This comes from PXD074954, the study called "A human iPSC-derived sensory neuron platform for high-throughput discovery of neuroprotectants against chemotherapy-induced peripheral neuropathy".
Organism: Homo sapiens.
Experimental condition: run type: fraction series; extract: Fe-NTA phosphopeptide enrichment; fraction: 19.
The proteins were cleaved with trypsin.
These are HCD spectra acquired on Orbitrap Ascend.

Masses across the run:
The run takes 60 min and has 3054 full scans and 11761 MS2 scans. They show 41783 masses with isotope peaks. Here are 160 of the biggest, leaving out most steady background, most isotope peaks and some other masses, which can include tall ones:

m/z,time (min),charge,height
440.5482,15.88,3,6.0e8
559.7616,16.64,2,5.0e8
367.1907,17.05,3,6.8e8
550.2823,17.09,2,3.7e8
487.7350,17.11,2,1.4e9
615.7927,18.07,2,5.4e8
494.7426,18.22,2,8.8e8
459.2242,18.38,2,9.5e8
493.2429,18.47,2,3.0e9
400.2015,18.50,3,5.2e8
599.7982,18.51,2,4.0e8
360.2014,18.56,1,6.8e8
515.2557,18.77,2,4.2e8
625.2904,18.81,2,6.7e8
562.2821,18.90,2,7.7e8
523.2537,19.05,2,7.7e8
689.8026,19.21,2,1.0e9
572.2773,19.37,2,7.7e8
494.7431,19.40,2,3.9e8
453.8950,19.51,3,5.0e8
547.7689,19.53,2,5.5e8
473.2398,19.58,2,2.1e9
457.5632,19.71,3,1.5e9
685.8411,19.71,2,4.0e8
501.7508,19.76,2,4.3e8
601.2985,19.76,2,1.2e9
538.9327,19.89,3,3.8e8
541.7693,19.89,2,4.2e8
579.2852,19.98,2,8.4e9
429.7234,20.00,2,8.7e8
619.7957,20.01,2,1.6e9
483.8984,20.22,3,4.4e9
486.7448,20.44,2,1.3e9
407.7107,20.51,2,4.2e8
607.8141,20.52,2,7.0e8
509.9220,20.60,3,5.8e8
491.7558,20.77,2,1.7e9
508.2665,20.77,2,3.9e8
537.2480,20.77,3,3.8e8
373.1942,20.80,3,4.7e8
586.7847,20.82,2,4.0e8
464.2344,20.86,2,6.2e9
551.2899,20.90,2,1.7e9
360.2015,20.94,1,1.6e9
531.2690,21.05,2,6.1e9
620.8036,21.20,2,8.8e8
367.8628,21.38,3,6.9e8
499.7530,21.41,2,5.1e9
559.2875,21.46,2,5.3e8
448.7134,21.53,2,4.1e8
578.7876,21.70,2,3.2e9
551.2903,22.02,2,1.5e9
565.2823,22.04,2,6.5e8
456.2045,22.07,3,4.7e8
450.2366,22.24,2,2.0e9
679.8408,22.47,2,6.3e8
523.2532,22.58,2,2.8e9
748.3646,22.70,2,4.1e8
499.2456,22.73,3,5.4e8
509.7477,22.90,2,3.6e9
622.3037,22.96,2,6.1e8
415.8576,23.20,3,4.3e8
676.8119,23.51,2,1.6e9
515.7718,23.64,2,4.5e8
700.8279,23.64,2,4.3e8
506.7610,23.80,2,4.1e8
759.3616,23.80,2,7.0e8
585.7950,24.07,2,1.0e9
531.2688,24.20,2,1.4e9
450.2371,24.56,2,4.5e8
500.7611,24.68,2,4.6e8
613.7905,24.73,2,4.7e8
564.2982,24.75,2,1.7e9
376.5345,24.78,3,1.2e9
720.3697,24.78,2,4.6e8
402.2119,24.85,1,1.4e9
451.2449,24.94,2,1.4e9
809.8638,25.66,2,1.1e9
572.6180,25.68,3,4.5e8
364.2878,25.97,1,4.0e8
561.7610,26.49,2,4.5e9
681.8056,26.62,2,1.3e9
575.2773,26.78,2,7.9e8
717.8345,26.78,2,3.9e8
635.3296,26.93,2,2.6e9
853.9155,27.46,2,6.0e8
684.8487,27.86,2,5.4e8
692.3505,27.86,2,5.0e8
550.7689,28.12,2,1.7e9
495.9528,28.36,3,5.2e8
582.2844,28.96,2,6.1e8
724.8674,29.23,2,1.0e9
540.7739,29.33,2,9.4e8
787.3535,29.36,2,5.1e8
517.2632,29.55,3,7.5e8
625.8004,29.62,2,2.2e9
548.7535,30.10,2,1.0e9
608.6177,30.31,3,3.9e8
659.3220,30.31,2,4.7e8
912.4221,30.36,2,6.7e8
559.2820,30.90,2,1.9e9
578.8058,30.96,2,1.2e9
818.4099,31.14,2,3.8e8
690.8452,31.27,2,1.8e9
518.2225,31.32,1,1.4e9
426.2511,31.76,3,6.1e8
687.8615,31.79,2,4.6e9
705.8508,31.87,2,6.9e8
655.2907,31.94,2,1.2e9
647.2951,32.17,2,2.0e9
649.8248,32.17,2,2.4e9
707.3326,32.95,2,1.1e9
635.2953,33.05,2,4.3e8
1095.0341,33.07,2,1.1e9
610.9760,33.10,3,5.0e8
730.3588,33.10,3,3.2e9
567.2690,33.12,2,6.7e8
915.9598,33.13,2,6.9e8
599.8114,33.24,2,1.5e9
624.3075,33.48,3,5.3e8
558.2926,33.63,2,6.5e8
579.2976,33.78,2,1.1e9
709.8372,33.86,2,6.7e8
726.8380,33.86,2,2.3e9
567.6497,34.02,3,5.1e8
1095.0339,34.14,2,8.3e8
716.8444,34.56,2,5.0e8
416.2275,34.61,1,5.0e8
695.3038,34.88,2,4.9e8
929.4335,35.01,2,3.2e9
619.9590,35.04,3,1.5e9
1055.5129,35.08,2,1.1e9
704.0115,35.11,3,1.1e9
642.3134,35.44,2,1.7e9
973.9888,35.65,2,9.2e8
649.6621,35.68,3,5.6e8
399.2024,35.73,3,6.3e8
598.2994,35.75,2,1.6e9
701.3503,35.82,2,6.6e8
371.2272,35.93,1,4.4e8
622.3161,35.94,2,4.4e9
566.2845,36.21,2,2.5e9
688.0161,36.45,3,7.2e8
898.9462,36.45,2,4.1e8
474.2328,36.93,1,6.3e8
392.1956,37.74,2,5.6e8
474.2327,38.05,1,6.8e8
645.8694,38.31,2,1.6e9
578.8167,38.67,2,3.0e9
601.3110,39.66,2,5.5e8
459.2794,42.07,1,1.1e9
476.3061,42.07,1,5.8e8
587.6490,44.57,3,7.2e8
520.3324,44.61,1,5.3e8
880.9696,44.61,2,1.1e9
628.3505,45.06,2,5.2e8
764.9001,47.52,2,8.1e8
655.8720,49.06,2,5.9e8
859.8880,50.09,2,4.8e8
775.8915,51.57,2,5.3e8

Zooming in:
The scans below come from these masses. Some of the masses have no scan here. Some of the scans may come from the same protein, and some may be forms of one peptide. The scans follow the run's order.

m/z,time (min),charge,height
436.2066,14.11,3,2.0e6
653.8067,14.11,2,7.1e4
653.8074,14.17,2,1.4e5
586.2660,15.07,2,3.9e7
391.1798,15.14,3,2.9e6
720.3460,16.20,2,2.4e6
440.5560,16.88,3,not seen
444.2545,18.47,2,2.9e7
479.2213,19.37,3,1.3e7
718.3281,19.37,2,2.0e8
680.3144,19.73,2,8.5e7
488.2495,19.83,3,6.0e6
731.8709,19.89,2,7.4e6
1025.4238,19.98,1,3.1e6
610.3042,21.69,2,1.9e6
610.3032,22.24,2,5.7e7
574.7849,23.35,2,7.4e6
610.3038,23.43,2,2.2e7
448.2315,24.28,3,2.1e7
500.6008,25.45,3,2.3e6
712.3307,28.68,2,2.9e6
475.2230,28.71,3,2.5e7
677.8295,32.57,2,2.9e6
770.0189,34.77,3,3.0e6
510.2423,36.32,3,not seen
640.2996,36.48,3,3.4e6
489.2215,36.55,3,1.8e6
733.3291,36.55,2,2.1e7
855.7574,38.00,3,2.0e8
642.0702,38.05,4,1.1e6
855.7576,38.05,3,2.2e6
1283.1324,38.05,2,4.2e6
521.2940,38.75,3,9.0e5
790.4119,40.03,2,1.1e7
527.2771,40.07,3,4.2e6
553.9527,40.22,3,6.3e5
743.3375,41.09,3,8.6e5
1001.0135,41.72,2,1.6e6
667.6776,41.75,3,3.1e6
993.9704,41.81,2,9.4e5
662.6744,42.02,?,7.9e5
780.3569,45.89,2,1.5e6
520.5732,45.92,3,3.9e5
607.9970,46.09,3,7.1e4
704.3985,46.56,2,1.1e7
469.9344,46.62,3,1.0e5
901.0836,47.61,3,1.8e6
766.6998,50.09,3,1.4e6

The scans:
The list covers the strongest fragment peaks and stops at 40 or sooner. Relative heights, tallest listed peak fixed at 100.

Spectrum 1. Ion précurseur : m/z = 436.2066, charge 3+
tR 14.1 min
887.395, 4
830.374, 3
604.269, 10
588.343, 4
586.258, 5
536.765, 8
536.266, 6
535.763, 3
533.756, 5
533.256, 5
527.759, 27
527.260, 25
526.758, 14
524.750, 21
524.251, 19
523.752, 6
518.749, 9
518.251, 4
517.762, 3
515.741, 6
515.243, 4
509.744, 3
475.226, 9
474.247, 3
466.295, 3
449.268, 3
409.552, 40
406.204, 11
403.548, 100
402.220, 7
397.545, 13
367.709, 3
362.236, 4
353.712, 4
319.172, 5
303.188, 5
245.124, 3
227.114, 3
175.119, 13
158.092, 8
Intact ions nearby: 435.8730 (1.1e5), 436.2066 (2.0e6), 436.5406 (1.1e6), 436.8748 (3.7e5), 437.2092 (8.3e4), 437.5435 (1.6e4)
Best hit: (+304.21)-GSRES(+79.97)SGSR
Posterior probability: 0.99
From: Bcl-2-associated transcription factor 1 (BCLAF1, Q9NYF8)
Peak labels:
y1-NH3 158.092
y1 175.119
y2-NH3 245.124
b3²⁺ 303.188
y3 319.172
b1 362.236
b4²⁺ 367.709
b5-H3PO4²⁺ 402.220
prec-H3PO4³⁺ 403.548
y4 406.204
b2 449.268
b7-H3PO4²⁺ 474.247
y5-H3PO4 475.226
b8-H3PO4²⁺ 517.762
b3-NH3 588.343
y6-H3PO4 604.269

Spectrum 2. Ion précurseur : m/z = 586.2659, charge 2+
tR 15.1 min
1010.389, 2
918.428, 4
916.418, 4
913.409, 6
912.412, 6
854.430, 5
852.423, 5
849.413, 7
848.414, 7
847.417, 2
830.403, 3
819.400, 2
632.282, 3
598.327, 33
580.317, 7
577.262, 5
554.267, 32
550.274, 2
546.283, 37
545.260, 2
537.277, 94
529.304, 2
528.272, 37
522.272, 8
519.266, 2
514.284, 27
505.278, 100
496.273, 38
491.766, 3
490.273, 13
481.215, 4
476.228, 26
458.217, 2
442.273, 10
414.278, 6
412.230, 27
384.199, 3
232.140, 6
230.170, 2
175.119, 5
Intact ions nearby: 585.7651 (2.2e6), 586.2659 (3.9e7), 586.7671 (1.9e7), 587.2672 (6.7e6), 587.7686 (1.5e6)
Best hit: (+304.21)-HSS(+79.97)PM(+15.99)GR
Posterior probability: 0.99
From: CAP-Gly domain-containing linker protein 2 (CLIP2, Q9UDT6)
Peak labels:
y1 175.119
y2 232.140
y4-CH4SO 412.230
a1 414.278
b1 442.273
y4-H2O 458.217
y4 476.228
b2 529.304
prec-H3PO4²⁺ 537.277
prec-CH4SO²⁺ 554.267
prec-H2O²⁺ 577.262
b3-H3PO4 598.327
y6-H3PO4 632.282

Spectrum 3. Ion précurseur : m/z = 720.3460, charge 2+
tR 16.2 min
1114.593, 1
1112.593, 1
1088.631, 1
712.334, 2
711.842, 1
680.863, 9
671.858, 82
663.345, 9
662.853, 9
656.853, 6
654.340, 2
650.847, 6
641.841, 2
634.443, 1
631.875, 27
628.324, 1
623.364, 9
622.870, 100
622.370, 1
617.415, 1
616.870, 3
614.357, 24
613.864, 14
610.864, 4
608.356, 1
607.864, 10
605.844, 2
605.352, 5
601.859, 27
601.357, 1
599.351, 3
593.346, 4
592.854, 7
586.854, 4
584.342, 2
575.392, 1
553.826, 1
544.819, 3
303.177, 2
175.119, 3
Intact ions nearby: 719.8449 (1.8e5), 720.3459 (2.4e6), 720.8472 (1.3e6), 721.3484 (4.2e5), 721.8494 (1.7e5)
Best hit: (+304.21)-RRS(+79.97)VSS(+79.97)QR
Posterior probability: 0.35
Alternatives: (+304.21)-RRSVS(+79.97)S(+79.97)QR [0.30]; (+304.21)-RRS(+79.97)VS(+79.97)SQR [0.25]
From: Bcl-2-associated transcription factor 1 (BCLAF1, Q9NYF8)
Peak labels, assuming the first:
y1 175.119
y2 303.177
b2 617.415
prec-NH3²⁺ 711.842

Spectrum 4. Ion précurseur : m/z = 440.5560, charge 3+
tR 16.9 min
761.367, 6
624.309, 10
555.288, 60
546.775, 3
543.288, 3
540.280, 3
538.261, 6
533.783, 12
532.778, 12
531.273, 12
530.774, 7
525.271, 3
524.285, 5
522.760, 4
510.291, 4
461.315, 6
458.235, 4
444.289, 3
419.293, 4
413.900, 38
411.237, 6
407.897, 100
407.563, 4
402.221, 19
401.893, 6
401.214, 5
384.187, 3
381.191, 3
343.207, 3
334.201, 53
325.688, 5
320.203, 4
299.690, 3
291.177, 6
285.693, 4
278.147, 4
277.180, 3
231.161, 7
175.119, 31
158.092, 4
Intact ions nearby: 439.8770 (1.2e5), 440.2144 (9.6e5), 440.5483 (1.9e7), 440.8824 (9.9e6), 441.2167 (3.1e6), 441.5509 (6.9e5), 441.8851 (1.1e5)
Best hit: (+304.21)-RHS(+79.97)PGPER
Posterior probability: 0.99
From: CAP-Gly domain-containing linker protein 2 (CLIP2, Q9UDT6)
Peak labels:
y1-NH3 158.092
y1 175.119
b1²⁺ 231.161
y5²⁺ 278.147
b2-NH3²⁺ 291.177
b2²⁺ 299.690
b3-H3PO4²⁺ 334.201
y7-H3PO4²⁺ 381.191
y3-NH3 384.187
y3 401.214
prec-H3PO4³⁺ 407.897
b5-H3PO4²⁺ 411.237
y4 458.235
b1 461.315
b7-H3PO4²⁺ 524.285
y5-NH3 538.261
y5 555.288
y6-H3PO4 624.309
y7-H3PO4 761.367

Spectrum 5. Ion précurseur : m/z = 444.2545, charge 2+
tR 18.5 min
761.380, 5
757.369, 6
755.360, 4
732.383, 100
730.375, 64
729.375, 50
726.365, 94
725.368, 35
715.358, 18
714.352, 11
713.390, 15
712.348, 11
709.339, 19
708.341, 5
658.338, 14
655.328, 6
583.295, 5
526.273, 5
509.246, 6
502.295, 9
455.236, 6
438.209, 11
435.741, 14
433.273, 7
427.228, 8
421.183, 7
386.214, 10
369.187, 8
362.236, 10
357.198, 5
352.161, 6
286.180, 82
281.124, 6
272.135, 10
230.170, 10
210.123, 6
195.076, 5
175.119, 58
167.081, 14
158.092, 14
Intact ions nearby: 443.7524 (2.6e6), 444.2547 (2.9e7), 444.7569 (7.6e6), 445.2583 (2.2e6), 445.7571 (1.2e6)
Best hit: (+304.21)-AGS(-18.01)PGGR
Posterior probability: 0.50
Alternatives: (+304.21)-GAS(-18.01)PGGR [0.40]
From: C-Jun-amino-terminal kinase-interacting protein 2 (MAPK8IP2, Q13387) (or a close relative), if the peptide is right
Peak labels, assuming the first:
y1-NH3 158.092
y1 175.119
y3-NH3 272.135
GS(-18.01)PG internal 281.124
y4-NH3 369.187
y4 386.214
b2 433.273
prec-NH3²⁺ 435.741
y5-NH3 438.209
y5 455.236
b3 502.295
b6 713.390

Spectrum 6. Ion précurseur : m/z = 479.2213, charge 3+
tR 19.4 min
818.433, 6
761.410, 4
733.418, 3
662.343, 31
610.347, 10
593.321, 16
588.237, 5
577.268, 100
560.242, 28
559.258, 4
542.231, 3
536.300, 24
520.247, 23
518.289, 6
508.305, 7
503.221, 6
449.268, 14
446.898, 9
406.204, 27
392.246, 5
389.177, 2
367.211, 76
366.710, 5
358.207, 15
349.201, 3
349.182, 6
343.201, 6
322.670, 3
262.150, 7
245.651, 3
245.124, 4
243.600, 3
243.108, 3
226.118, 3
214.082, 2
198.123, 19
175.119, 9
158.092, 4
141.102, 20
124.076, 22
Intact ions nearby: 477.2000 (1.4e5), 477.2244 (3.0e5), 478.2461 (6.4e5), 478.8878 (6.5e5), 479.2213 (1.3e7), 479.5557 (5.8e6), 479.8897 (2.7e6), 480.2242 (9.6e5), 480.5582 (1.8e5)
Best hit: (+304.21)-SGSGS(+79.97)VGNGSSR
Posterior probability: 0.98
From: Bcl-2-associated transcription factor 1 (BCLAF1, Q9NYF8)
Peak labels:
y1-NH3 158.092
y1 175.119
y2-NH3 245.124
y2 262.150
y3 349.182
y4-NH3 389.177
b1 392.246
y4 406.204
b2 449.268
y5-NH3 503.221
a3 508.305
b3-H2O 518.289
y5 520.247
b3 536.300
y6-H2O 559.258
y6-NH3 560.242
y6 577.268
b4 593.321
b5-H3PO4 662.343
b6-H3PO4 761.410
b7-H3PO4 818.433

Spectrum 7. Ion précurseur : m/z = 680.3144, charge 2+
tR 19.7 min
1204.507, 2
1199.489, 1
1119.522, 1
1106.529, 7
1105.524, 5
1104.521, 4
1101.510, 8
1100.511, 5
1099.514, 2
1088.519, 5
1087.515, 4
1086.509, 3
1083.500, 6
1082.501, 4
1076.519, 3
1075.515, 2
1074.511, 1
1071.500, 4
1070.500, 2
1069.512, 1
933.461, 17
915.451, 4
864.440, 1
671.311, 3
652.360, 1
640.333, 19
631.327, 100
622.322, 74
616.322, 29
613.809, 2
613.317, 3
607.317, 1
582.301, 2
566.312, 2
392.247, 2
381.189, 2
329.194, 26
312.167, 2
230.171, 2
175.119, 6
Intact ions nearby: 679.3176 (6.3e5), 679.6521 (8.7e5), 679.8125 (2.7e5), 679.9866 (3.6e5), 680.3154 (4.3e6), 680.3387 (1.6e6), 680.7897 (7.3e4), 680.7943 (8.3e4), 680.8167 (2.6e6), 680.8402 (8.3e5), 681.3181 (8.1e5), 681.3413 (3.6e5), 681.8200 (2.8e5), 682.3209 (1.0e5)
Best hit: (+304.21)-SSSNPSS(+79.97)PGR
Posterior probability: 0.98
From: Sister chromatid cohesion protein PDS5 homolog B (PDS5B, Q9NTI5)
Peak labels:
y1 175.119
y3-NH3 312.167
y3 329.194
b1 392.247
b3 566.312
y6-H3PO4 582.301
prec-H3PO4²⁺ 631.327
prec-H2O²⁺ 671.311
b6 864.440
b7-H3PO4 933.461

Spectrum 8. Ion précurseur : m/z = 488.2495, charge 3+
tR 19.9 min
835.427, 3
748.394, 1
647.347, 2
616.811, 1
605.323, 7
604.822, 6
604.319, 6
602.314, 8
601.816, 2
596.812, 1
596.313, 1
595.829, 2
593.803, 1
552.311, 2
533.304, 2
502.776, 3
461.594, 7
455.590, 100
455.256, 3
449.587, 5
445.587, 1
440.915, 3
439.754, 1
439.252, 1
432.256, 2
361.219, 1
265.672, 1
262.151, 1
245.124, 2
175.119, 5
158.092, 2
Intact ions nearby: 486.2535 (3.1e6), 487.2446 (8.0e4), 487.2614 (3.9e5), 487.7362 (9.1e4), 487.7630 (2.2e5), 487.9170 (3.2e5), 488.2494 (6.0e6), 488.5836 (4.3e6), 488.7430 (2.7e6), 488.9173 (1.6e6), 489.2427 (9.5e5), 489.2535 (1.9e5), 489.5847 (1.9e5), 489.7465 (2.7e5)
Best hit: (+304.21)-S(+79.97)RSTNTAVSR
Posterior probability: 0.98
From: Arginine and glutamate-rich protein 1 (ARGLU1, Q9NWB6)
Peak labels:
y1-NH3 158.092
y1 175.119
y2-NH3 245.124
y2 262.151
b2-H3PO4²⁺ 265.672
y3 361.219
y4 432.256
prec-H3PO4³⁺ 455.590
b7-H3PO4²⁺ 502.776
y5 533.304
b8-H3PO4²⁺ 552.311
b9-H3PO4²⁺ 595.829
y6 647.347
y7 748.394
y8 835.427

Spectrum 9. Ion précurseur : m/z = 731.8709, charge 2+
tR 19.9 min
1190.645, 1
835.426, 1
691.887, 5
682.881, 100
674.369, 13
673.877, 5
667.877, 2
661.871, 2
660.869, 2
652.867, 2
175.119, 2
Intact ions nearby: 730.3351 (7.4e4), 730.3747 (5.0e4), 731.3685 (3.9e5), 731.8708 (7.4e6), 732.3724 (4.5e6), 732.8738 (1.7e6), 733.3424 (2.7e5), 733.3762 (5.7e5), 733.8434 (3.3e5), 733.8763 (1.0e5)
Best hit: (+304.21)-S(+79.97)RSTNTAVSR
Posterior probability: 0.55
Alternatives: something else [0.45]
From: Arginine and glutamate-rich protein 1 (ARGLU1, Q9NWB6), if the peptide is right
Peak labels:
y1 175.119
prec-H3PO4²⁺ 682.881
y8 835.426
b9-H3PO4 1190.645

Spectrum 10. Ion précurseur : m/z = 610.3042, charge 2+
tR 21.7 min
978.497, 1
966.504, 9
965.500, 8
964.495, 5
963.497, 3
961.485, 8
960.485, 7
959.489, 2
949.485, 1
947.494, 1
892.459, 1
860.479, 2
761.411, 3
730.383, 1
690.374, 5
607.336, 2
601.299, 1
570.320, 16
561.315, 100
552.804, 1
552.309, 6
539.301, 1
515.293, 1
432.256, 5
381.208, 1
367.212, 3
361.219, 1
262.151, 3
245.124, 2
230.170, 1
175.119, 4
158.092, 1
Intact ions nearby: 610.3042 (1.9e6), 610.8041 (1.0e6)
Against scan 8, the neutral mass is about 243.13 Da lighter. Shared peaks include scan 8's y1, y2, y3 and y4.
Best hit: (+304.21)-STNT(+79.97)AVSR
Posterior probability: 0.98
From: Arginine and glutamate-rich protein 1 (ARGLU1, Q9NWB6)
Peak labels:
y1-NH3 158.092
y1 175.119
y2-NH3 245.124
y2 262.151
y3 361.219
y4 432.256
y5-H3PO4 515.293
prec-H3PO4²⁺ 561.315
prec-H2O²⁺ 601.299
b3 607.336
b4-H3PO4 690.374
y7-H3PO4 730.383
b5-H3PO4 761.411
b6-H3PO4 860.479

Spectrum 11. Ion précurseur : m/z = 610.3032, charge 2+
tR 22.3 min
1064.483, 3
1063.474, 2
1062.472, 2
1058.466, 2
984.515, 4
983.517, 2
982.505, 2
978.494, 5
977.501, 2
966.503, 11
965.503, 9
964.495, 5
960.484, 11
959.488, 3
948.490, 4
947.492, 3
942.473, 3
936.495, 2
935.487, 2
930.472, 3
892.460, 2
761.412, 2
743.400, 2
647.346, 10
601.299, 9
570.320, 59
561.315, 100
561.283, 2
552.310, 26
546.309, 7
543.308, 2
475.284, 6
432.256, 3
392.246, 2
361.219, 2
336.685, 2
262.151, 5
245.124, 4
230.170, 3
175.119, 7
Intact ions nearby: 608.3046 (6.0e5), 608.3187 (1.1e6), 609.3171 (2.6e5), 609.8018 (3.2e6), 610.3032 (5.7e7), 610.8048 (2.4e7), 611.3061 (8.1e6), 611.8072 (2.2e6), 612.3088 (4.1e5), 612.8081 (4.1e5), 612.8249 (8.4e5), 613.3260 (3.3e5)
The same precursor as scan 10. A modification may sit on another residue here, which would move the fragments between the two sites. The peaks in common include that scan's y1, y2, y3 and y4.
Best hit: (+304.21)-ST(+79.97)NTAVSR
Posterior probability: 0.90
Alternatives: (+304.21)-S(+79.97)TNTAVSR [0.05]
From: Arginine and glutamate-rich protein 1 (ARGLU1, Q9NWB6)
Peak labels, assuming the first:
y1 175.119
y2-NH3 245.124
y2 262.151
y3 361.219
b1 392.246
y4 432.256
b2-H3PO4 475.284
prec-H3PO4²⁺ 561.315
prec-H2O²⁺ 601.299
y6 647.346
b5-H3PO4 761.412

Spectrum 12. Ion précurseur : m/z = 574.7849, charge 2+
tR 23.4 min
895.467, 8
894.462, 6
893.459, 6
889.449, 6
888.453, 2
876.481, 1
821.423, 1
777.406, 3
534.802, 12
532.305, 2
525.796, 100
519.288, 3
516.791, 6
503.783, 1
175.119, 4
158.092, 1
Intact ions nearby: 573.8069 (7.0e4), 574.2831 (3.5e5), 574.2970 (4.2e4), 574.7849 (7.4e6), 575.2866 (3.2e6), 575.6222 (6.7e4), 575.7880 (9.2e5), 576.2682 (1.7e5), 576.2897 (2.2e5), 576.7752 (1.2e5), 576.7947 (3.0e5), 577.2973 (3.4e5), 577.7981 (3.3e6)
Best hit: (+304.21)-S(+79.97)ASTSGVR
Posterior probability: 0.50
Alternatives: (+304.21)-SAS(+79.97)TSGVR [0.40]
From: Neuronal tyrosine-phosphorylated phosphoinositide-3-kinase adapter 1 (NYAP1, Q6ZVC0)
Peak labels, assuming the first:
y1-NH3 158.092
y1 175.119
y5 519.288
prec-H3PO4²⁺ 525.796
b3-H3PO4 532.305
b6-H3PO4 777.406
b7-H3PO4 876.481

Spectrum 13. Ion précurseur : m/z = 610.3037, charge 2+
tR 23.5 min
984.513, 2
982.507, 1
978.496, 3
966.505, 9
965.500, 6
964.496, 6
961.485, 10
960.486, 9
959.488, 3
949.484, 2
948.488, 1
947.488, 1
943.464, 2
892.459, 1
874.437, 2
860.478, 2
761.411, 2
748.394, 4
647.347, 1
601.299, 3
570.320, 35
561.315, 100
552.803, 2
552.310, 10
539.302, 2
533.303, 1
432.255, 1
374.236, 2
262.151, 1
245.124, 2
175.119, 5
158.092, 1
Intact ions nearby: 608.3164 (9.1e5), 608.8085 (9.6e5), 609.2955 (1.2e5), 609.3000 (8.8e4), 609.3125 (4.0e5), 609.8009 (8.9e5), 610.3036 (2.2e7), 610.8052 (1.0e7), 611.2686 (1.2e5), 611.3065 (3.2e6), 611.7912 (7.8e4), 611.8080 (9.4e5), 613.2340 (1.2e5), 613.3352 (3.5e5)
The same precursor as scan 10, but 2 min later. A modification may sit on another residue here, which would move the fragments between the two sites. Recurring here: scan 10's y1, y2 and y4.
Best hit: (+304.21)-S(+79.97)TNTAVSR
Posterior probability: 0.99
From: Arginine and glutamate-rich protein 1 (ARGLU1, Q9NWB6)
Peak labels:
y1-NH3 158.092
y1 175.119
y2-NH3 245.124
y2 262.151
y4 432.255
y5 533.303
prec-H3PO4²⁺ 561.315
prec-H2O²⁺ 601.299
y6 647.347
y7 748.394
b5-H3PO4 761.411
b6-H3PO4 860.478

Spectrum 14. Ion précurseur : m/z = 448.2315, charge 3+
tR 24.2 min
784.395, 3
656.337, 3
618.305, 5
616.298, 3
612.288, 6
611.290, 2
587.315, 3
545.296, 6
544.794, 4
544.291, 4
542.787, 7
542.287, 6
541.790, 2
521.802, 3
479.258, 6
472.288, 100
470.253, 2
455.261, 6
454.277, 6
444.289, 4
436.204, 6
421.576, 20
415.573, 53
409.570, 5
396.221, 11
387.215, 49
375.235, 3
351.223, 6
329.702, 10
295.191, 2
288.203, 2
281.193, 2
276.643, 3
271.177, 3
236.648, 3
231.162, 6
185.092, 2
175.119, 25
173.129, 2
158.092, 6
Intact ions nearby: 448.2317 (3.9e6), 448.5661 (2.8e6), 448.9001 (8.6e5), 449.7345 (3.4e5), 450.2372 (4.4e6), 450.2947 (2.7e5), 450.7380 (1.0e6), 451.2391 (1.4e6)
Best hit: (+304.21)-RQS(+79.97)DPSIR
Posterior probability: 0.99
From: Probable ribonuclease ZC3H12C (ZC3H12C, Q9C0D7) (or a close relative)
Peak labels:
y1-NH3 158.092
y1 175.119
PS internal 185.092
b1²⁺ 231.162
y4²⁺ 236.648
y2-NH3 271.177
y2 288.203
b2²⁺ 295.191
b3-H3PO4²⁺ 329.702
y3 375.235
b4-H3PO4²⁺ 387.215
prec-H3PO4³⁺ 415.573
b4²⁺ 436.204
y4-H2O 454.277
y4-NH3 455.261
y4 472.288
b6-H3PO4²⁺ 479.258
y5 587.315
y6-H3PO4 656.337
y7-H3PO4 784.395

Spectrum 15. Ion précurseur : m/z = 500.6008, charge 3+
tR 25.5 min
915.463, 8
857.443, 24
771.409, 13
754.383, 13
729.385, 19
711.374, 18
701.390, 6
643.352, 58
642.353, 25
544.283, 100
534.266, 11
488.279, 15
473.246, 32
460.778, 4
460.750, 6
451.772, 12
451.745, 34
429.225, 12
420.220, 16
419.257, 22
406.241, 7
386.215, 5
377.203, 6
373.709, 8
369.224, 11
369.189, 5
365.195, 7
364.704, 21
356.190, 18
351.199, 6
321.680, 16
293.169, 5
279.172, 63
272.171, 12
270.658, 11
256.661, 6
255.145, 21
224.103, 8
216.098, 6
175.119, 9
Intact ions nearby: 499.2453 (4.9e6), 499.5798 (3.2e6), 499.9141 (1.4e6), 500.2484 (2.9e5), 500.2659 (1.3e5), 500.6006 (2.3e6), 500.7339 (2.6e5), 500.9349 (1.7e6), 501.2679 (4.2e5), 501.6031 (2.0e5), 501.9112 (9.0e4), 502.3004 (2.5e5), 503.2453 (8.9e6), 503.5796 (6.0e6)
Best hit: (+304.21)-NS(-18.01)PGSQVASNPR
Posterior probability: 0.90
From: 5'-3' exoribonuclease 2 (XRN2, Q9H0D6)
Peak labels:
y1 175.119
SQ internal 216.098
S(-18.01)PG internal 224.103
y2-NH3 255.145
y2 272.171
y3-NH3 369.189
y7-H2O²⁺ 377.203
y3 386.215
b1 419.257
y4 473.246
b2 488.279
y5 544.283
b4 642.353
y6 643.352
a5 701.390
b5-H2O 711.374
b5 729.385
y7-NH3 754.383
y7 771.409
b6 857.443
y9 915.463

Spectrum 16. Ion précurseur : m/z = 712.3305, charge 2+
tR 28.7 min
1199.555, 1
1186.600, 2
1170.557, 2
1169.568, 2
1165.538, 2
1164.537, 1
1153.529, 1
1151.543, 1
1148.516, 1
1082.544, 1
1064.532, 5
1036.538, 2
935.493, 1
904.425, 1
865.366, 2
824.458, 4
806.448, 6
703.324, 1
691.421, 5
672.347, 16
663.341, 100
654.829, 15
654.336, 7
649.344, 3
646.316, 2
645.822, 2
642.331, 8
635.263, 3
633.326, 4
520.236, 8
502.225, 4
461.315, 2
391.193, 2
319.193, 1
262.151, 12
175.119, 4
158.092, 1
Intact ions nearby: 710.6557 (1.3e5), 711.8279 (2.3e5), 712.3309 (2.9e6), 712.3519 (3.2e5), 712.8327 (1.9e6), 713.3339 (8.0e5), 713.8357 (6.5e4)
Best hit: (+304.21)-RFT(+79.97)DEESR
Posterior probability: 0.99
From: Bcl-2-associated transcription factor 1 (BCLAF1, Q9NYF8)
Peak labels:
y1-NH3 158.092
y1 175.119
y2 262.151
y3 391.193
b1 461.315
y4-H2O 502.225
y4 520.236
y5 635.263
prec-H3PO4²⁺ 663.341
b3-H3PO4 691.421
prec-H2O²⁺ 703.324
b4-H3PO4 806.448
y7-H3PO4 865.366
b4 904.425
b5-H3PO4 935.493
b6-H3PO4 1064.532

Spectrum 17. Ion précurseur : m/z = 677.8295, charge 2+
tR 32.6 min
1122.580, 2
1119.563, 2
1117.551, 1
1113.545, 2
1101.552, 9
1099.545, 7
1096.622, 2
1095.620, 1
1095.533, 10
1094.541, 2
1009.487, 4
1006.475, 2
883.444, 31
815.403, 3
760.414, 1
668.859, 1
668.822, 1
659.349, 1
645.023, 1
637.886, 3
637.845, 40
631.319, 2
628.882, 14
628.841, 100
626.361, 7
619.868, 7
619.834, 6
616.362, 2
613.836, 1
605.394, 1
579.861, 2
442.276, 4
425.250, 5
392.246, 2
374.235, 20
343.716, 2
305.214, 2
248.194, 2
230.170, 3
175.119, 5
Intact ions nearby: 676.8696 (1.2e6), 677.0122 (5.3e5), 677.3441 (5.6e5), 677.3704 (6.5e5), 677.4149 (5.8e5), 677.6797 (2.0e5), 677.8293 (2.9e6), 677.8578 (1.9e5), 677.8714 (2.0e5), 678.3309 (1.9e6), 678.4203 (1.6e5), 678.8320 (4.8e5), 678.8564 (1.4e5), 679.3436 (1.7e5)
Best hit: (+304.21)-S(+79.97)PC(+57.02)PSPGIR
Posterior probability: 0.99
From: Guanine nucleotide exchange factor DBS (MCF2L, O15068)
Peak labels:
y1 175.119
tag ion 305.214
y4-NH3 425.250
y4 442.276
y6 626.361
prec-H3PO4²⁺ 628.841
b3-H3PO4 631.319
prec-H2O²⁺ 668.822
b5-H3PO4 815.403
y8 883.444

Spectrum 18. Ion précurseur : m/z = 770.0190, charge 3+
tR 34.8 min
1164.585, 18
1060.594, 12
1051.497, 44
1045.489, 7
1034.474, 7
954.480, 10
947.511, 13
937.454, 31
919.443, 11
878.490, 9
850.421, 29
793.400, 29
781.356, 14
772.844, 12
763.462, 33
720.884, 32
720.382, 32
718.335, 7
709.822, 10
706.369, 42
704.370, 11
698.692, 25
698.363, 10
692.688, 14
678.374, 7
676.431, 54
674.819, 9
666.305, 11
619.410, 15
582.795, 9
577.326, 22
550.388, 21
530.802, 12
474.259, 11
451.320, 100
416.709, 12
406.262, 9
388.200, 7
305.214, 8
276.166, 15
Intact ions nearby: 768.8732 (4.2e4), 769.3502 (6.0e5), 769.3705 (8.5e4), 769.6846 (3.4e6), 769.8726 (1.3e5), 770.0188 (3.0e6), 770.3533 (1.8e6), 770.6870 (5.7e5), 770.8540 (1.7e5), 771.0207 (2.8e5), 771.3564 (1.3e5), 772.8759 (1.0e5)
Best hit: (+304.21)-TGNESGSNLS(+79.97)DSGS(+79.97)VK(+304.21) isolated at M+1
Posterior probability: 0.98
From: CAP-Gly domain-containing linker protein 2 (CLIP2, Q9UDT6)
Peak labels:
tag ion 305.214
b1 406.262
y1 451.320
y2 550.388
b3 577.326
y3-H3PO4 619.410
y4-H3PO4 676.431
a4 678.374
b4 706.369
y5-H3PO4 763.462
b5 793.400
b6 850.421
y6-H3PO4 878.490
b7-H2O 919.443
b7 937.454
b8-NH3 1034.474
y7-H3PO4 1045.489
b8 1051.497
b9 1164.585

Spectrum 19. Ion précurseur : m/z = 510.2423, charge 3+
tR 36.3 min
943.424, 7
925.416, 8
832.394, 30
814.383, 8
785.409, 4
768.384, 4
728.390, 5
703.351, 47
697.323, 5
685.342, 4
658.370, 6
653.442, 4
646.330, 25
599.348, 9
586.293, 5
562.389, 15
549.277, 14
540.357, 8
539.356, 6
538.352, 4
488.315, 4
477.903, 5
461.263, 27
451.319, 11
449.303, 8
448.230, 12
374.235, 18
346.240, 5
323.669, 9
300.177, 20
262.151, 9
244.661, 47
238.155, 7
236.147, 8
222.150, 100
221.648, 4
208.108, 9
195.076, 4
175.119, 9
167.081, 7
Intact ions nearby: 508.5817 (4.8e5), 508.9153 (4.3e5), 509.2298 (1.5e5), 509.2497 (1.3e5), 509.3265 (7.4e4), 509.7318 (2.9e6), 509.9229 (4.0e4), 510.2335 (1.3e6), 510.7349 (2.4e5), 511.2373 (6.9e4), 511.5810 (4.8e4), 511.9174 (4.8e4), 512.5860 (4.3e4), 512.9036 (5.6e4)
Best hit: (+304.21)-S(+79.97)PQEGPTWSR
Posterior probability: 0.99
From: Centrosomal protein of 170 kDa protein B (CEP170B, Q9Y4F5)
Peak labels:
y1 175.119
y2 262.151
y5²⁺ 323.669
y3 448.230
y4 549.277
b3-H3PO4 599.348
y5 646.330
y6-H2O 685.342
b3 697.323
y6 703.351
b4-H3PO4 728.390
b5-H3PO4 785.409
y7-H2O 814.383
y7 832.394
y8-NH3 943.424

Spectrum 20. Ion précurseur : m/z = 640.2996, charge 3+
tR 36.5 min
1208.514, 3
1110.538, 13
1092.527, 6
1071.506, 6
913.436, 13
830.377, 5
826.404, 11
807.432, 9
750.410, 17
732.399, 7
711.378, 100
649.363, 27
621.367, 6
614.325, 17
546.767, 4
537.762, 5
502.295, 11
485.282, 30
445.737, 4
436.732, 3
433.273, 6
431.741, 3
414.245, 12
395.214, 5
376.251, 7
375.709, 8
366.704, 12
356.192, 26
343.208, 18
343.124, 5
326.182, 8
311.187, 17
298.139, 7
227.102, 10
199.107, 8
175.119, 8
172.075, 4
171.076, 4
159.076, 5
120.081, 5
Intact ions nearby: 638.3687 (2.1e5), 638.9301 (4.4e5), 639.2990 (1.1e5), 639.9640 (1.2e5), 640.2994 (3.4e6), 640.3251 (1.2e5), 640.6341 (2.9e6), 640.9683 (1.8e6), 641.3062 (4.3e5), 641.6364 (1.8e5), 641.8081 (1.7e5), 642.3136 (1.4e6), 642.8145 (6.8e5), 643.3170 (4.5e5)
Best hit: (+304.21)-AGS(+79.97)FTGTSDPEAAPAR
Posterior probability: 0.99
From: Centrosomal protein of 170 kDa protein B (CEP170B, Q9Y4F5)
Peak labels:
imm F 120.081
TG internal 159.076
y1 175.119
PE-CO internal 199.107
PE internal 227.102
PEA internal 298.139
y3-NH3 326.182
y3 343.208
y7²⁺ 356.192
b1 376.251
y4 414.245
b2 433.273
y5 485.282
b3-H3PO4 502.295
y6 614.325
b4-H3PO4 649.363
y7 711.378
b5-H3PO4 750.410
b6-H3PO4 807.432
y8 826.404
b5-H2O 830.377
y9 913.436
y11 1071.506
b9-H3PO4 1110.538
b9 1208.514

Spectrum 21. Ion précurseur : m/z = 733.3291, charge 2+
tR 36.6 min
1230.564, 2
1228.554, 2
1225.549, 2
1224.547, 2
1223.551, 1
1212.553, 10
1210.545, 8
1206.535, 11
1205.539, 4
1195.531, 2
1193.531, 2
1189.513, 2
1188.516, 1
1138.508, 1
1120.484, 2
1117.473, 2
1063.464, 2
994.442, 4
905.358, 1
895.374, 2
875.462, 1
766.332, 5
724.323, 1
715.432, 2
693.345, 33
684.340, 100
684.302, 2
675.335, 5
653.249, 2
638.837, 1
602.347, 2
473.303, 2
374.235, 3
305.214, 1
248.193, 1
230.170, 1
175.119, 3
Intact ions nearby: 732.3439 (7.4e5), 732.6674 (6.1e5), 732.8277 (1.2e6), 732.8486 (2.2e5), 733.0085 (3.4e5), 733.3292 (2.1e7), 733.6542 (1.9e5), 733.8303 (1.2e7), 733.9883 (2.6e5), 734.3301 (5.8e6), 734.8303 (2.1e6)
Best hit: (+304.21)-S(+79.97)VELC(+57.02)C(+57.02)ASR
Posterior probability: 0.99
From: Centrosomal protein of 170 kDa protein B (CEP170B, Q9Y4F5)
Peak labels:
y1 175.119
tag ion 305.214
b2-H3PO4 473.303
b3-H3PO4 602.347
y5 653.249
prec-H3PO4²⁺ 684.340
b4-H3PO4 715.432
prec-H2O²⁺ 724.323
y6 766.332
b5-H3PO4 875.462
y7 895.374
y8 994.442

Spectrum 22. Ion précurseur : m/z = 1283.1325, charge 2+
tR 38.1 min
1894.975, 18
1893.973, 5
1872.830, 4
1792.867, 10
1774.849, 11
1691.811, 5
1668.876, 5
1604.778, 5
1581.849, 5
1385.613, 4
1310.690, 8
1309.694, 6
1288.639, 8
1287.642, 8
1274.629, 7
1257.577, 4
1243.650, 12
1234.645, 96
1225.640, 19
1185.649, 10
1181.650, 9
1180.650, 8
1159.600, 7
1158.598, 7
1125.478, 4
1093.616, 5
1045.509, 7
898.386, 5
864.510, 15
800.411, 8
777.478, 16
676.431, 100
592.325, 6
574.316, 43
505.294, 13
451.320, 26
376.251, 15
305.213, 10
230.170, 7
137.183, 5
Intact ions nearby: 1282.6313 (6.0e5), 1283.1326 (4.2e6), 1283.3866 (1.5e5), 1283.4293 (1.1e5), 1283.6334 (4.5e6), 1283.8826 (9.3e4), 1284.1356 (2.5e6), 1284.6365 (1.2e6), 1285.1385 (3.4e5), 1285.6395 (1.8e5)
Best hit: (+304.21)-AES(+79.97)PESSAIESTQSTPQK(+304.21)
Posterior probability: 0.99
From: Sister chromatid cohesion protein PDS5 homolog B (PDS5B, Q9NTI5)
Peak labels:
tag ion 305.213
b1 376.251
y1 451.320
b2 505.294
b3-H3PO4 574.316
y3 676.431
y4 777.478
b5-H3PO4 800.411
y5 864.510
b5 898.386
b8-H3PO4 1045.509
y7 1093.616
b8-H2O 1125.478
b9-H3PO4 1158.598
b9-H3PO4 M+1 1159.600
y8 1180.650
y8 M+1 1181.650
prec-NH3²⁺ 1274.629
b10-H3PO4 1287.642
b10-H3PO4 M+1 1288.639
y9 1309.694
y9 M+1 1310.690
b10 1385.613
y15 1893.973

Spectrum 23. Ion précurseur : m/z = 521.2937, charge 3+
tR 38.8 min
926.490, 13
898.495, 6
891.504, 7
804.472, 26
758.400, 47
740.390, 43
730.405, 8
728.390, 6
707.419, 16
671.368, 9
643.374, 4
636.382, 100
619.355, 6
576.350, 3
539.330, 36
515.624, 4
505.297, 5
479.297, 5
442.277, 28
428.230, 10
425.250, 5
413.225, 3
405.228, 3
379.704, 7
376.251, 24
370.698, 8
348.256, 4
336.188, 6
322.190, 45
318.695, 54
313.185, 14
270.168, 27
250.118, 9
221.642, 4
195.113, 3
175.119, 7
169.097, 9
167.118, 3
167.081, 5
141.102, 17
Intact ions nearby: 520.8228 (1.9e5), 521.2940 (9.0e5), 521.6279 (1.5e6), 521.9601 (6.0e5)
Best hit: (+304.21)-AES(-18.01)PSPAPPPGLR
Posterior probability: 0.85
Alternatives: something else [0.15]
From: Spindlin interactor and repressor of chromatin-binding protein (SPINDOC, Q9BUA3)
Peak labels:
PA-CO internal 141.102
S(-18.01)P internal 167.081
PP-CO internal 167.118
PA internal 169.097
y1 175.119
PP internal 195.113
y4²⁺ 221.642
y5²⁺ 270.168
y6²⁺ 318.695
a1 348.256
b1 376.251
y4-NH3 425.250
y4 442.277
b2 505.297
y5 539.330
y6-NH3 619.355
y6 636.382
a4 643.374
b4 671.368
y7 707.419
a5 730.405
b5-H2O 740.390
b5 758.400
y8 804.472
y9 891.504
a7 898.495
b7 926.490

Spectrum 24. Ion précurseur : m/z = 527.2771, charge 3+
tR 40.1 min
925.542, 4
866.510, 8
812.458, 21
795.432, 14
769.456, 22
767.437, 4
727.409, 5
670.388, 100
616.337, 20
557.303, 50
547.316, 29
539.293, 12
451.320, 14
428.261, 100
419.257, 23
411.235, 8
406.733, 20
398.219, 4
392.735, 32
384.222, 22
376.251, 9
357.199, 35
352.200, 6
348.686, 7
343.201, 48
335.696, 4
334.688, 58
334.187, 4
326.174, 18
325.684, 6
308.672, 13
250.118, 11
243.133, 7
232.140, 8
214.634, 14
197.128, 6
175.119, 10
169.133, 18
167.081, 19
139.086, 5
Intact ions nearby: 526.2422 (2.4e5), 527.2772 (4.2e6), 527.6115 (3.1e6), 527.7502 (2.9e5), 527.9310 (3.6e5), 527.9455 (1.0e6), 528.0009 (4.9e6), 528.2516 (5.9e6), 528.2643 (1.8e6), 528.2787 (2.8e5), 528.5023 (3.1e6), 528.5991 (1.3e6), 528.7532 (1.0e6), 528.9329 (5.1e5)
Best hit: (+304.21)-NQS(+79.97)PVLEPVGR
Posterior probability: 0.99
From: Ribosomal protein S6 kinase alpha-3 (RPS6KA3, P51812)
Peak labels:
PV-CO internal 169.133
y1 175.119
PV internal 197.128
y4²⁺ 214.634
y2 232.140
LE internal 243.133
y6²⁺ 335.696
y4-NH3 411.235
b1 419.257
y4 428.261
y5-H2O 539.293
b2 547.316
y5 557.303
b3-H3PO4 616.337
y6 670.388
y7 769.456
b5-H3PO4 812.458
y8 866.510
b6-H3PO4 925.542

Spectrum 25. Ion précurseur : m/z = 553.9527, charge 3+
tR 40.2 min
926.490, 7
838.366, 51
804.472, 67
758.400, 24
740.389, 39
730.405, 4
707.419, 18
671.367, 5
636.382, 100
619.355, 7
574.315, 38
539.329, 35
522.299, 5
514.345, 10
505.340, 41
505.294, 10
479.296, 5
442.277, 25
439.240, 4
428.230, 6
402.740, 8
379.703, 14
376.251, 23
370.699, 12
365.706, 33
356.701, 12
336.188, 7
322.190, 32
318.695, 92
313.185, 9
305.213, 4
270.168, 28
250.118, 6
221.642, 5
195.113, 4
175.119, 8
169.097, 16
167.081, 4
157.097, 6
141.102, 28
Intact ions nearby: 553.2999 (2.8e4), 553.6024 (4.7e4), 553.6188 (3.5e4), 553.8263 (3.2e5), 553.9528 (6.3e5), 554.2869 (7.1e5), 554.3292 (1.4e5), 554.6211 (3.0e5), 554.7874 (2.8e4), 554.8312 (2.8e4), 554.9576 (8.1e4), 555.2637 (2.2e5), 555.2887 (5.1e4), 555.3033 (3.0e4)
Compared with scan 23, this peptide measures about 97.98 Da heavier. The peaks in common include scan 23's y4, y4²⁺, y5, y5²⁺, y6, y6²⁺, y7 and y8.
Best hit: (+304.21)-AES(+79.97)PSPAPPPGLR
Posterior probability: 0.99
From: Spindlin interactor and repressor of chromatin-binding protein (SPINDOC, Q9BUA3)
Peak labels:
PA-CO internal 141.102
PA internal 169.097
y1 175.119
PP internal 195.113
y4²⁺ 221.642
y5²⁺ 270.168
tag ion 305.213
y6²⁺ 318.695
b1 376.251
y8²⁺ 402.740
y4 442.277
b2 505.294
y5-NH3 522.299
y5 539.329
b3-H3PO4 574.315
y6-NH3 619.355
y6 636.382
b4-H3PO4 671.367
y7 707.419
b5-H3PO4 758.400
y8 804.472
b5-H2O 838.366
b7-H3PO4 926.490

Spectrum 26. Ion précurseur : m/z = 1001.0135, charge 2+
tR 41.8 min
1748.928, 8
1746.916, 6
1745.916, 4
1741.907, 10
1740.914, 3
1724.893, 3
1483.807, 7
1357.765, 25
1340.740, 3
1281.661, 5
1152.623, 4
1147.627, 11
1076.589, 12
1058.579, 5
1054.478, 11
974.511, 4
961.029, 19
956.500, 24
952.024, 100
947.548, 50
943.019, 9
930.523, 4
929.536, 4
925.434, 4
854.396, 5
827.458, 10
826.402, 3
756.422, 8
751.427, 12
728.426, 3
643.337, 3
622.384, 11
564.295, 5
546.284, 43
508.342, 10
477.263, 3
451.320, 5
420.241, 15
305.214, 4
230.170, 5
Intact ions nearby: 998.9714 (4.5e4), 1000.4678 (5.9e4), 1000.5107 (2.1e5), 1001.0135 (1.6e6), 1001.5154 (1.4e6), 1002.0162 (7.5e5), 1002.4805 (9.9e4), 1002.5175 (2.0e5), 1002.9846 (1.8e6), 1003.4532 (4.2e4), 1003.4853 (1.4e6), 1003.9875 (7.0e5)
Best hit: (+304.21)-DGS(+79.97)PLAEPVENGK(+304.21)
Posterior probability: 0.99
From: Teashirt homolog 3 (TSHZ3, Q63HK5)
Peak labels:
tag ion 305.214
b1 420.241
y1 451.320
b2 477.263
y2 508.342
b3-H3PO4 546.284
y3 622.384
b4-H3PO4 643.337
y4 751.427
b5-H3PO4 756.422
a5 826.402
b6-H3PO4 827.458
b5 854.396
b6 925.434
y6-H2O 929.536
y6-NH3 930.523
y6 947.548
prec-H3PO4²⁺ 952.024
b7-H3PO4 956.500
b7 1054.478
y7-H2O 1058.579
y7 1076.589
y8 1147.627
b9-H3PO4 1152.623
b10-H3PO4 1281.661
y10-NH3 1340.740
y10 1357.765
y12-H3PO4 1483.807

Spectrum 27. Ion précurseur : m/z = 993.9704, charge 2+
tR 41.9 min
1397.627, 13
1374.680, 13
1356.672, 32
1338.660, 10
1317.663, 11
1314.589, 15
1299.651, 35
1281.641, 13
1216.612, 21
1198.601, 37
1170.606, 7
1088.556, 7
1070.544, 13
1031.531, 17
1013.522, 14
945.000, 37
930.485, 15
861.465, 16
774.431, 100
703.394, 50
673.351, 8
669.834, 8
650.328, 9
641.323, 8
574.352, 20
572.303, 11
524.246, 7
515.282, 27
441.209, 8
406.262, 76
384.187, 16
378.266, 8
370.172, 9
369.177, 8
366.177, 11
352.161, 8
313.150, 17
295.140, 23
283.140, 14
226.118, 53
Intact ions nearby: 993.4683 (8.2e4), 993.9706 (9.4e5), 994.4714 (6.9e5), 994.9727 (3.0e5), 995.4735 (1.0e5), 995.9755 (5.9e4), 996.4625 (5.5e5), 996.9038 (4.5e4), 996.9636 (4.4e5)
Best hit: (+304.21)-TPAEASS(+79.97)TGQTGPQSAL
Posterior probability: 0.85
Alternatives: (+304.21)-TPAEASST(+79.97)GQTGPQSAL [0.10]
From: Small ribosomal subunit protein mS40 (MRPS18B, Q9Y676)
Peak labels, assuming the first:
PQ internal 226.118
GPQ internal 283.140
PQS-H2O internal 295.140
PQS internal 313.150
PAEA internal 369.177
GPQS internal 370.172
a1 378.266
QTGP internal 384.187
b1 406.262
y5 515.282
y6 572.303
b3 574.352
y7 673.351
b4 703.394
b5 774.431
b6 861.465
b7-H3PO4 930.485
b8-H3PO4 1031.531
b9-H3PO4 1088.556
b10-H3PO4 1216.612
b10 1314.589
b11-H3PO4 1317.663
b12-H3PO4 1374.680
b11-H2O 1397.627

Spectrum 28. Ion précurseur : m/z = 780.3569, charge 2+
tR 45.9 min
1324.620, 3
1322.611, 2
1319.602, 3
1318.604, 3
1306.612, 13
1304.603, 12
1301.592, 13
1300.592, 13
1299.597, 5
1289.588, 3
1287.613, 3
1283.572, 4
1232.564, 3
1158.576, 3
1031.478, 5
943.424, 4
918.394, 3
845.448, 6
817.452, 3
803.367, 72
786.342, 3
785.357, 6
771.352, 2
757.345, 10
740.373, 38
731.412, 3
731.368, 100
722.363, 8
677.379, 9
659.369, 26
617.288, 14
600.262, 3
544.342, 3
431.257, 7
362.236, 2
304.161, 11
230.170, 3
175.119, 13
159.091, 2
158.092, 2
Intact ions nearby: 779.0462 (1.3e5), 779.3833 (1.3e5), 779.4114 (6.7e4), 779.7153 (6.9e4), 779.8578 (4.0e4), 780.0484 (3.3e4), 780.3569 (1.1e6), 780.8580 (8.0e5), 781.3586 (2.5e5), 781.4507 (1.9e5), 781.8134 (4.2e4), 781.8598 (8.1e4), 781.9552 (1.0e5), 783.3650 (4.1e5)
Best hit: (+304.21)-GS(+79.97)LDWPSEER
Posterior probability: 0.99
From: Centrosomal protein of 170 kDa protein B (CEP170B, Q9Y4F5)
Peak labels:
y1-NH3 158.092
imm W 159.091
y1 175.119
y2 304.161
b1 362.236
b2-H3PO4 431.257
b3-H3PO4 544.342
y5-NH3 600.262
y5 617.288
b4-H3PO4 659.369
prec-H3PO4²⁺ 731.368
b4 757.345
prec-H2O²⁺ 771.352
y6-H2O 785.357
y6-NH3 786.342
y6 803.367
b5-H3PO4 845.448
y7 918.394
b5 943.424
y8 1031.478
b8-H3PO4 1158.576
b9-H3PO4 1287.613

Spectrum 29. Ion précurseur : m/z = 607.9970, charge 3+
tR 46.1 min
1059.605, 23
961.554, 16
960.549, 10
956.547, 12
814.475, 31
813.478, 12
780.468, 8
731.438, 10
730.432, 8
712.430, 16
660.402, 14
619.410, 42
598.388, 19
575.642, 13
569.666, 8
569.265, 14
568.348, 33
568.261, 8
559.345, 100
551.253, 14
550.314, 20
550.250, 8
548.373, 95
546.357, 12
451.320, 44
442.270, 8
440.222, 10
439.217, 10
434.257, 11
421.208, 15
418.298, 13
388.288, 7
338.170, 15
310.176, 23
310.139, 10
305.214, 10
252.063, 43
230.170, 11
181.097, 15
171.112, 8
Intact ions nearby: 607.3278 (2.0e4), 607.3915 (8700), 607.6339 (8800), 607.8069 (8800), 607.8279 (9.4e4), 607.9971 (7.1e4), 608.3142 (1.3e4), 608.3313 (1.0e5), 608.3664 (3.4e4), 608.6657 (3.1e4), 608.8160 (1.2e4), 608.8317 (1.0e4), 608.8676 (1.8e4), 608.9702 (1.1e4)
Best hit: (+304.21)-LQNAT(+79.97)PTNFK(+304.21)
Posterior probability: 0.98
From: Testis-expressed protein 10 (TEX10, Q9NXF1)
Peak labels:
tag ion 305.214
b1 418.298
y1 451.320
b2 546.357
y2 598.388
b3 660.402
y3 712.430
b4 731.438
y4 813.478
b5-H3PO4 814.475

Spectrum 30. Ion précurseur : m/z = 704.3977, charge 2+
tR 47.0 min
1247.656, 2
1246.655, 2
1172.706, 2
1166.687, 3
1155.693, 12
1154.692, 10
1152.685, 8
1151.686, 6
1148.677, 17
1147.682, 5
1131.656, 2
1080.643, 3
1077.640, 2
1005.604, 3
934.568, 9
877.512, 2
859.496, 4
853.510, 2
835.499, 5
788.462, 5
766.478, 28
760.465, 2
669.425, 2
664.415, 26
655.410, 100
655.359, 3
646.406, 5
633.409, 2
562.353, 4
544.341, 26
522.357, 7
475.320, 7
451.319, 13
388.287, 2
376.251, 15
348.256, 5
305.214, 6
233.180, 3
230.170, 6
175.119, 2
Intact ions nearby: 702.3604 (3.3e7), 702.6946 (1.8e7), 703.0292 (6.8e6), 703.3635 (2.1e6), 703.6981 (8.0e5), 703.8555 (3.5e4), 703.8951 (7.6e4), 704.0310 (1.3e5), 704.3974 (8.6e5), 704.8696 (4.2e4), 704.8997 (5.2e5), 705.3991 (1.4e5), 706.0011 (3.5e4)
Best hit: (+304.21)-AVS(+79.97)PFAK(+304.21)
Posterior probability: 0.99
From: Phosphatidylinositide phosphatase SAC2 (INPP5F, Q9Y2H2)
Peak labels:
tag ion 305.214
a1 348.256
b1 376.251
y1 451.319
b2 475.320
y2 522.357
b3-H3PO4 544.341
prec-H3PO4²⁺ 655.410
y3 669.425
y4 766.478
b5-H3PO4 788.462
y5-H3PO4 835.499
b6-H3PO4 859.496
y6-H3PO4 934.568

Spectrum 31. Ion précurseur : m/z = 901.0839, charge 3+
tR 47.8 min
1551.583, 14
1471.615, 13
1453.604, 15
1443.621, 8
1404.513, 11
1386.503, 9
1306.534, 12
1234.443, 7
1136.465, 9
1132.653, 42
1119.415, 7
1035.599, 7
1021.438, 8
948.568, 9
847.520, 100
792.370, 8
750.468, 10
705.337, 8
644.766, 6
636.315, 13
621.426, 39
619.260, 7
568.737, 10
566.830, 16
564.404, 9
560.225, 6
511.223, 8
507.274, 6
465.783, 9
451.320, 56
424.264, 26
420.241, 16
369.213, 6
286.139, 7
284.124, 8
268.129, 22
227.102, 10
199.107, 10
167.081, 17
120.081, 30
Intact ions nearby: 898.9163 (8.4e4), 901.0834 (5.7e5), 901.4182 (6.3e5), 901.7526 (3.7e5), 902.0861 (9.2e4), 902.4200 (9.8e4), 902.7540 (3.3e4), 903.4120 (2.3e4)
Best hit: (+304.21)-DSES(+79.97)SNDDTSFPSTPEGIK(+304.21)
Posterior probability: 0.60
Alternatives: (+304.21)-DSESS(+79.97)NDDTSFPSTPEGIK(+304.21) [0.40]
From: Reticulon-4 (RTN4, Q9NQC3)
Peak labels, assuming the first:
imm F 120.081
TP internal 199.107
PE internal 227.102
PST-H2O internal 268.129
PEG internal 284.124
PST internal 286.139
b1 420.241
y5²⁺ 424.264
y1 451.320
y6-H2O²⁺ 465.783
b2 507.274
y2 564.404
y8²⁺ 566.830
y3 621.426
b3 636.315
b4-H3PO4 705.337
y4 750.468
b5-H3PO4 792.370
y5 847.520
y6 948.568
b7-H3PO4 1021.438
y7 1035.599
b7 1119.415
y8 1132.653
b8-H3PO4 1136.465
b8 1234.443
b10-H2O 1404.513
b11-H3PO4 1471.615
b11-H2O 1551.583

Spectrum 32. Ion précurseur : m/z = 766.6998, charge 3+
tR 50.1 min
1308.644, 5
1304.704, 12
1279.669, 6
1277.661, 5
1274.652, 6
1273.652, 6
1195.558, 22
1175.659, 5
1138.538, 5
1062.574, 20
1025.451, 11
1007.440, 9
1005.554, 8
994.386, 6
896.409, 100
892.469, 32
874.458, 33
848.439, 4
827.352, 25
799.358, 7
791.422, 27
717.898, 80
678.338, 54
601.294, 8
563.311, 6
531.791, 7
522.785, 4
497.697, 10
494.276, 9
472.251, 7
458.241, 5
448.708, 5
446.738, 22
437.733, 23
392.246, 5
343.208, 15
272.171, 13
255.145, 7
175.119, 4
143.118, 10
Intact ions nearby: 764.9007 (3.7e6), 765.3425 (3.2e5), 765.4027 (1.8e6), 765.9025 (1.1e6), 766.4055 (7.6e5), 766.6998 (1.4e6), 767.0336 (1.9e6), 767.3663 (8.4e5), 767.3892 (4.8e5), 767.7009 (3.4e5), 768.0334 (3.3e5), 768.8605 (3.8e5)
Best hit: (+304.21)-SGGGDLTLGLEPS(+79.97)EEEAPR
Posterior probability: 0.99
From: Receptor tyrosine-protein kinase erbB-2 (ERBB2, P04626)
Peak labels:
y1 175.119
y2-NH3 255.145
y2 272.171
y3 343.208
b1 392.246
y8-H3PO4²⁺ 448.708
y4 472.251
y8²⁺ 497.697
b4 563.311
y5 601.294
b5 678.338
b6 791.422
y7-H3PO4 799.358
b7-H2O 874.458
b7 892.469
y8-H3PO4 896.409
y8 994.386
b8 1005.554
y9-H3PO4 1025.451
b9 1062.574
y10-H3PO4 1138.538
b10 1175.659
y11-H3PO4 1195.558
b11 1304.704
y12-H3PO4 1308.644

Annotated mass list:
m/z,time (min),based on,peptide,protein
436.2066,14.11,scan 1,(+304.21)-GSRES(+79.97)SGSR,BCLAF1
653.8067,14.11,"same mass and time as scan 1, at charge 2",(+304.21)-GSRES(+79.97)SGSR,BCLAF1
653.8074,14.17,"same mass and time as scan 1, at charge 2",(+304.21)-GSRES(+79.97)SGSR,BCLAF1
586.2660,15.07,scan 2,(+304.21)-HSS(+79.97)PM(+15.99)GR,CLIP2
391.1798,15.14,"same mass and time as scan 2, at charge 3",(+304.21)-HSS(+79.97)PM(+15.99)GR,CLIP2
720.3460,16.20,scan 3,(+304.21)-RRS(+79.97)VSS(+79.97)QR (site uncertain),BCLAF1
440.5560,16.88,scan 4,(+304.21)-RHS(+79.97)PGPER,CLIP2
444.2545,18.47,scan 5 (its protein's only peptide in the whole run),(+304.21)-AGS(-18.01)PGGR (uncertain),"MAPK8IP2 (or a close relative), if the peptide is right (rests on one peptide)"
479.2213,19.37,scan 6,(+304.21)-SGSGS(+79.97)VGNGSSR,BCLAF1
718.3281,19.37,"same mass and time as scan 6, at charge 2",(+304.21)-SGSGS(+79.97)VGNGSSR,BCLAF1
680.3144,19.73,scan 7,(+304.21)-SSSNPSS(+79.97)PGR,PDS5B
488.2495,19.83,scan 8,(+304.21)-S(+79.97)RSTNTAVSR,ARGLU1
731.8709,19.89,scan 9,(+304.21)-S(+79.97)RSTNTAVSR (uncertain),"ARGLU1, if the peptide is right"
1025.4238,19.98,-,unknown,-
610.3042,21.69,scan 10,(+304.21)-STNT(+79.97)AVSR,ARGLU1
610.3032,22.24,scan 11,(+304.21)-ST(+79.97)NTAVSR (site uncertain),ARGLU1
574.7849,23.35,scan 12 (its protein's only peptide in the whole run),(+304.21)-S(+79.97)ASTSGVR (site uncertain),NYAP1 (rests on one peptide)
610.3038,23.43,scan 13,(+304.21)-S(+79.97)TNTAVSR,ARGLU1
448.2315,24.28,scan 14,(+304.21)-RQS(+79.97)DPSIR,ZC3H12C (or a close relative)
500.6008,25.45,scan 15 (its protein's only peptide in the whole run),(+304.21)-NS(-18.01)PGSQVASNPR,XRN2 (rests on one peptide)
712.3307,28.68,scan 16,(+304.21)-RFT(+79.97)DEESR,BCLAF1
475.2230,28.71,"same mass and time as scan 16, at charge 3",(+304.21)-RFT(+79.97)DEESR,BCLAF1
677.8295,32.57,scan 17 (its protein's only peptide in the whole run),(+304.21)-S(+79.97)PC(+57.02)PSPGIR,MCF2L (rests on one peptide)
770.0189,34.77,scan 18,(+304.21)-TGNESGSNLS(+79.97)DSGS(+79.97)VK(+304.21) isolated at M+1,CLIP2
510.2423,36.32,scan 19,(+304.21)-S(+79.97)PQEGPTWSR,CEP170B
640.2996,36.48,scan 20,(+304.21)-AGS(+79.97)FTGTSDPEAAPAR,CEP170B
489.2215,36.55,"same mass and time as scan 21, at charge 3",(+304.21)-S(+79.97)VELC(+57.02)C(+57.02)ASR,CEP170B
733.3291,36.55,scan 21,(+304.21)-S(+79.97)VELC(+57.02)C(+57.02)ASR,CEP170B
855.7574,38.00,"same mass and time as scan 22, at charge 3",(+304.21)-AES(+79.97)PESSAIESTQSTPQK(+304.21),PDS5B
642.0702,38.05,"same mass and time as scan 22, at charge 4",(+304.21)-AES(+79.97)PESSAIESTQSTPQK(+304.21),PDS5B
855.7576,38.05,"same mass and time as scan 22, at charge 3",(+304.21)-AES(+79.97)PESSAIESTQSTPQK(+304.21),PDS5B
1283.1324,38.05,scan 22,(+304.21)-AES(+79.97)PESSAIESTQSTPQK(+304.21),PDS5B
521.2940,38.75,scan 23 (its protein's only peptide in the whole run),(+304.21)-AES(-18.01)PSPAPPPGLR,SPINDOC (rests on one peptide)
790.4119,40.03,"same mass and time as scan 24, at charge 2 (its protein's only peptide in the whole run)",(+304.21)-NQS(+79.97)PVLEPVGR,RPS6KA3 (rests on one peptide)
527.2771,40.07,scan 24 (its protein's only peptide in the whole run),(+304.21)-NQS(+79.97)PVLEPVGR,RPS6KA3 (rests on one peptide)
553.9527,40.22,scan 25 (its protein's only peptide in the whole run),(+304.21)-AES(+79.97)PSPAPPPGLR,SPINDOC (rests on one peptide)
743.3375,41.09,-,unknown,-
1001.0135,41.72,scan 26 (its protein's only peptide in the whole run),(+304.21)-DGS(+79.97)PLAEPVENGK(+304.21),TSHZ3 (rests on one peptide)
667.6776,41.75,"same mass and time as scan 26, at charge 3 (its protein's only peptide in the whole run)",(+304.21)-DGS(+79.97)PLAEPVENGK(+304.21),TSHZ3 (rests on one peptide)
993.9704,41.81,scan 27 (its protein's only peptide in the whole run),(+304.21)-TPAEASS(+79.97)TGQTGPQSAL (site uncertain),MRPS18B (rests on one peptide)
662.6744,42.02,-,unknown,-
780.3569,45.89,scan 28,(+304.21)-GS(+79.97)LDWPSEER,CEP170B
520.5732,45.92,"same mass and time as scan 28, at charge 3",(+304.21)-GS(+79.97)LDWPSEER,CEP170B
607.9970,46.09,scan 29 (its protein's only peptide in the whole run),(+304.21)-LQNAT(+79.97)PTNFK(+304.21),TEX10 (rests on one peptide)
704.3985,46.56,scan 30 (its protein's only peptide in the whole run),(+304.21)-AVS(+79.97)PFAK(+304.21),INPP5F (rests on one peptide)
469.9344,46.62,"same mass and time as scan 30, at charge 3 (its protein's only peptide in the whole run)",(+304.21)-AVS(+79.97)PFAK(+304.21),INPP5F (rests on one peptide)
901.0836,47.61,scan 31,(+304.21)-DSES(+79.97)SNDDTSFPSTPEGIK(+304.21) (site uncertain),RTN4
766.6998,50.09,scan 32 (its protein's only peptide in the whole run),(+304.21)-SGGGDLTLGLEPS(+79.97)EEEAPR,ERBB2 (rests on one peptide)

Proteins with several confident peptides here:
- Scans 1, 3, 6 and 16: 4 peptides of Bcl-2-associated transcription factor 1 (BCLAF1, Q9NYF8). These scans cover residues 117-124, 272-283, 339-346 and 713-721 of its 920 residues.
- Scans 2, 4 and 18: 3 peptides of CAP-Gly domain-containing linker protein 2 (CLIP2, Q9UDT6). These scans cover residues 16-22, 198-213 and 921-928 of its 1046 residues.
- Scans 7 and 22: 2 peptides of Sister chromatid cohesion protein PDS5 homolog B (PDS5B, Q9NTI5). These scans cover residues 1160-1169 and 1356-1373 of its 1447 residues.
- Scans 8, 10, 11 and 13: 2 peptides of Arginine and glutamate-rich protein 1 (ARGLU1, Q9NWB6). These scans cover residues 58-67 of its 273 residues. Scan 9 may belong here too.
- Scans 19, 20, 21 and 28: 4 peptides of Centrosomal protein of 170 kDa protein B (CEP170B, Q9Y4F5). These scans cover residues 772-781, 1039-1048, 1177-1192 and 1199-1207 of its 1589 residues.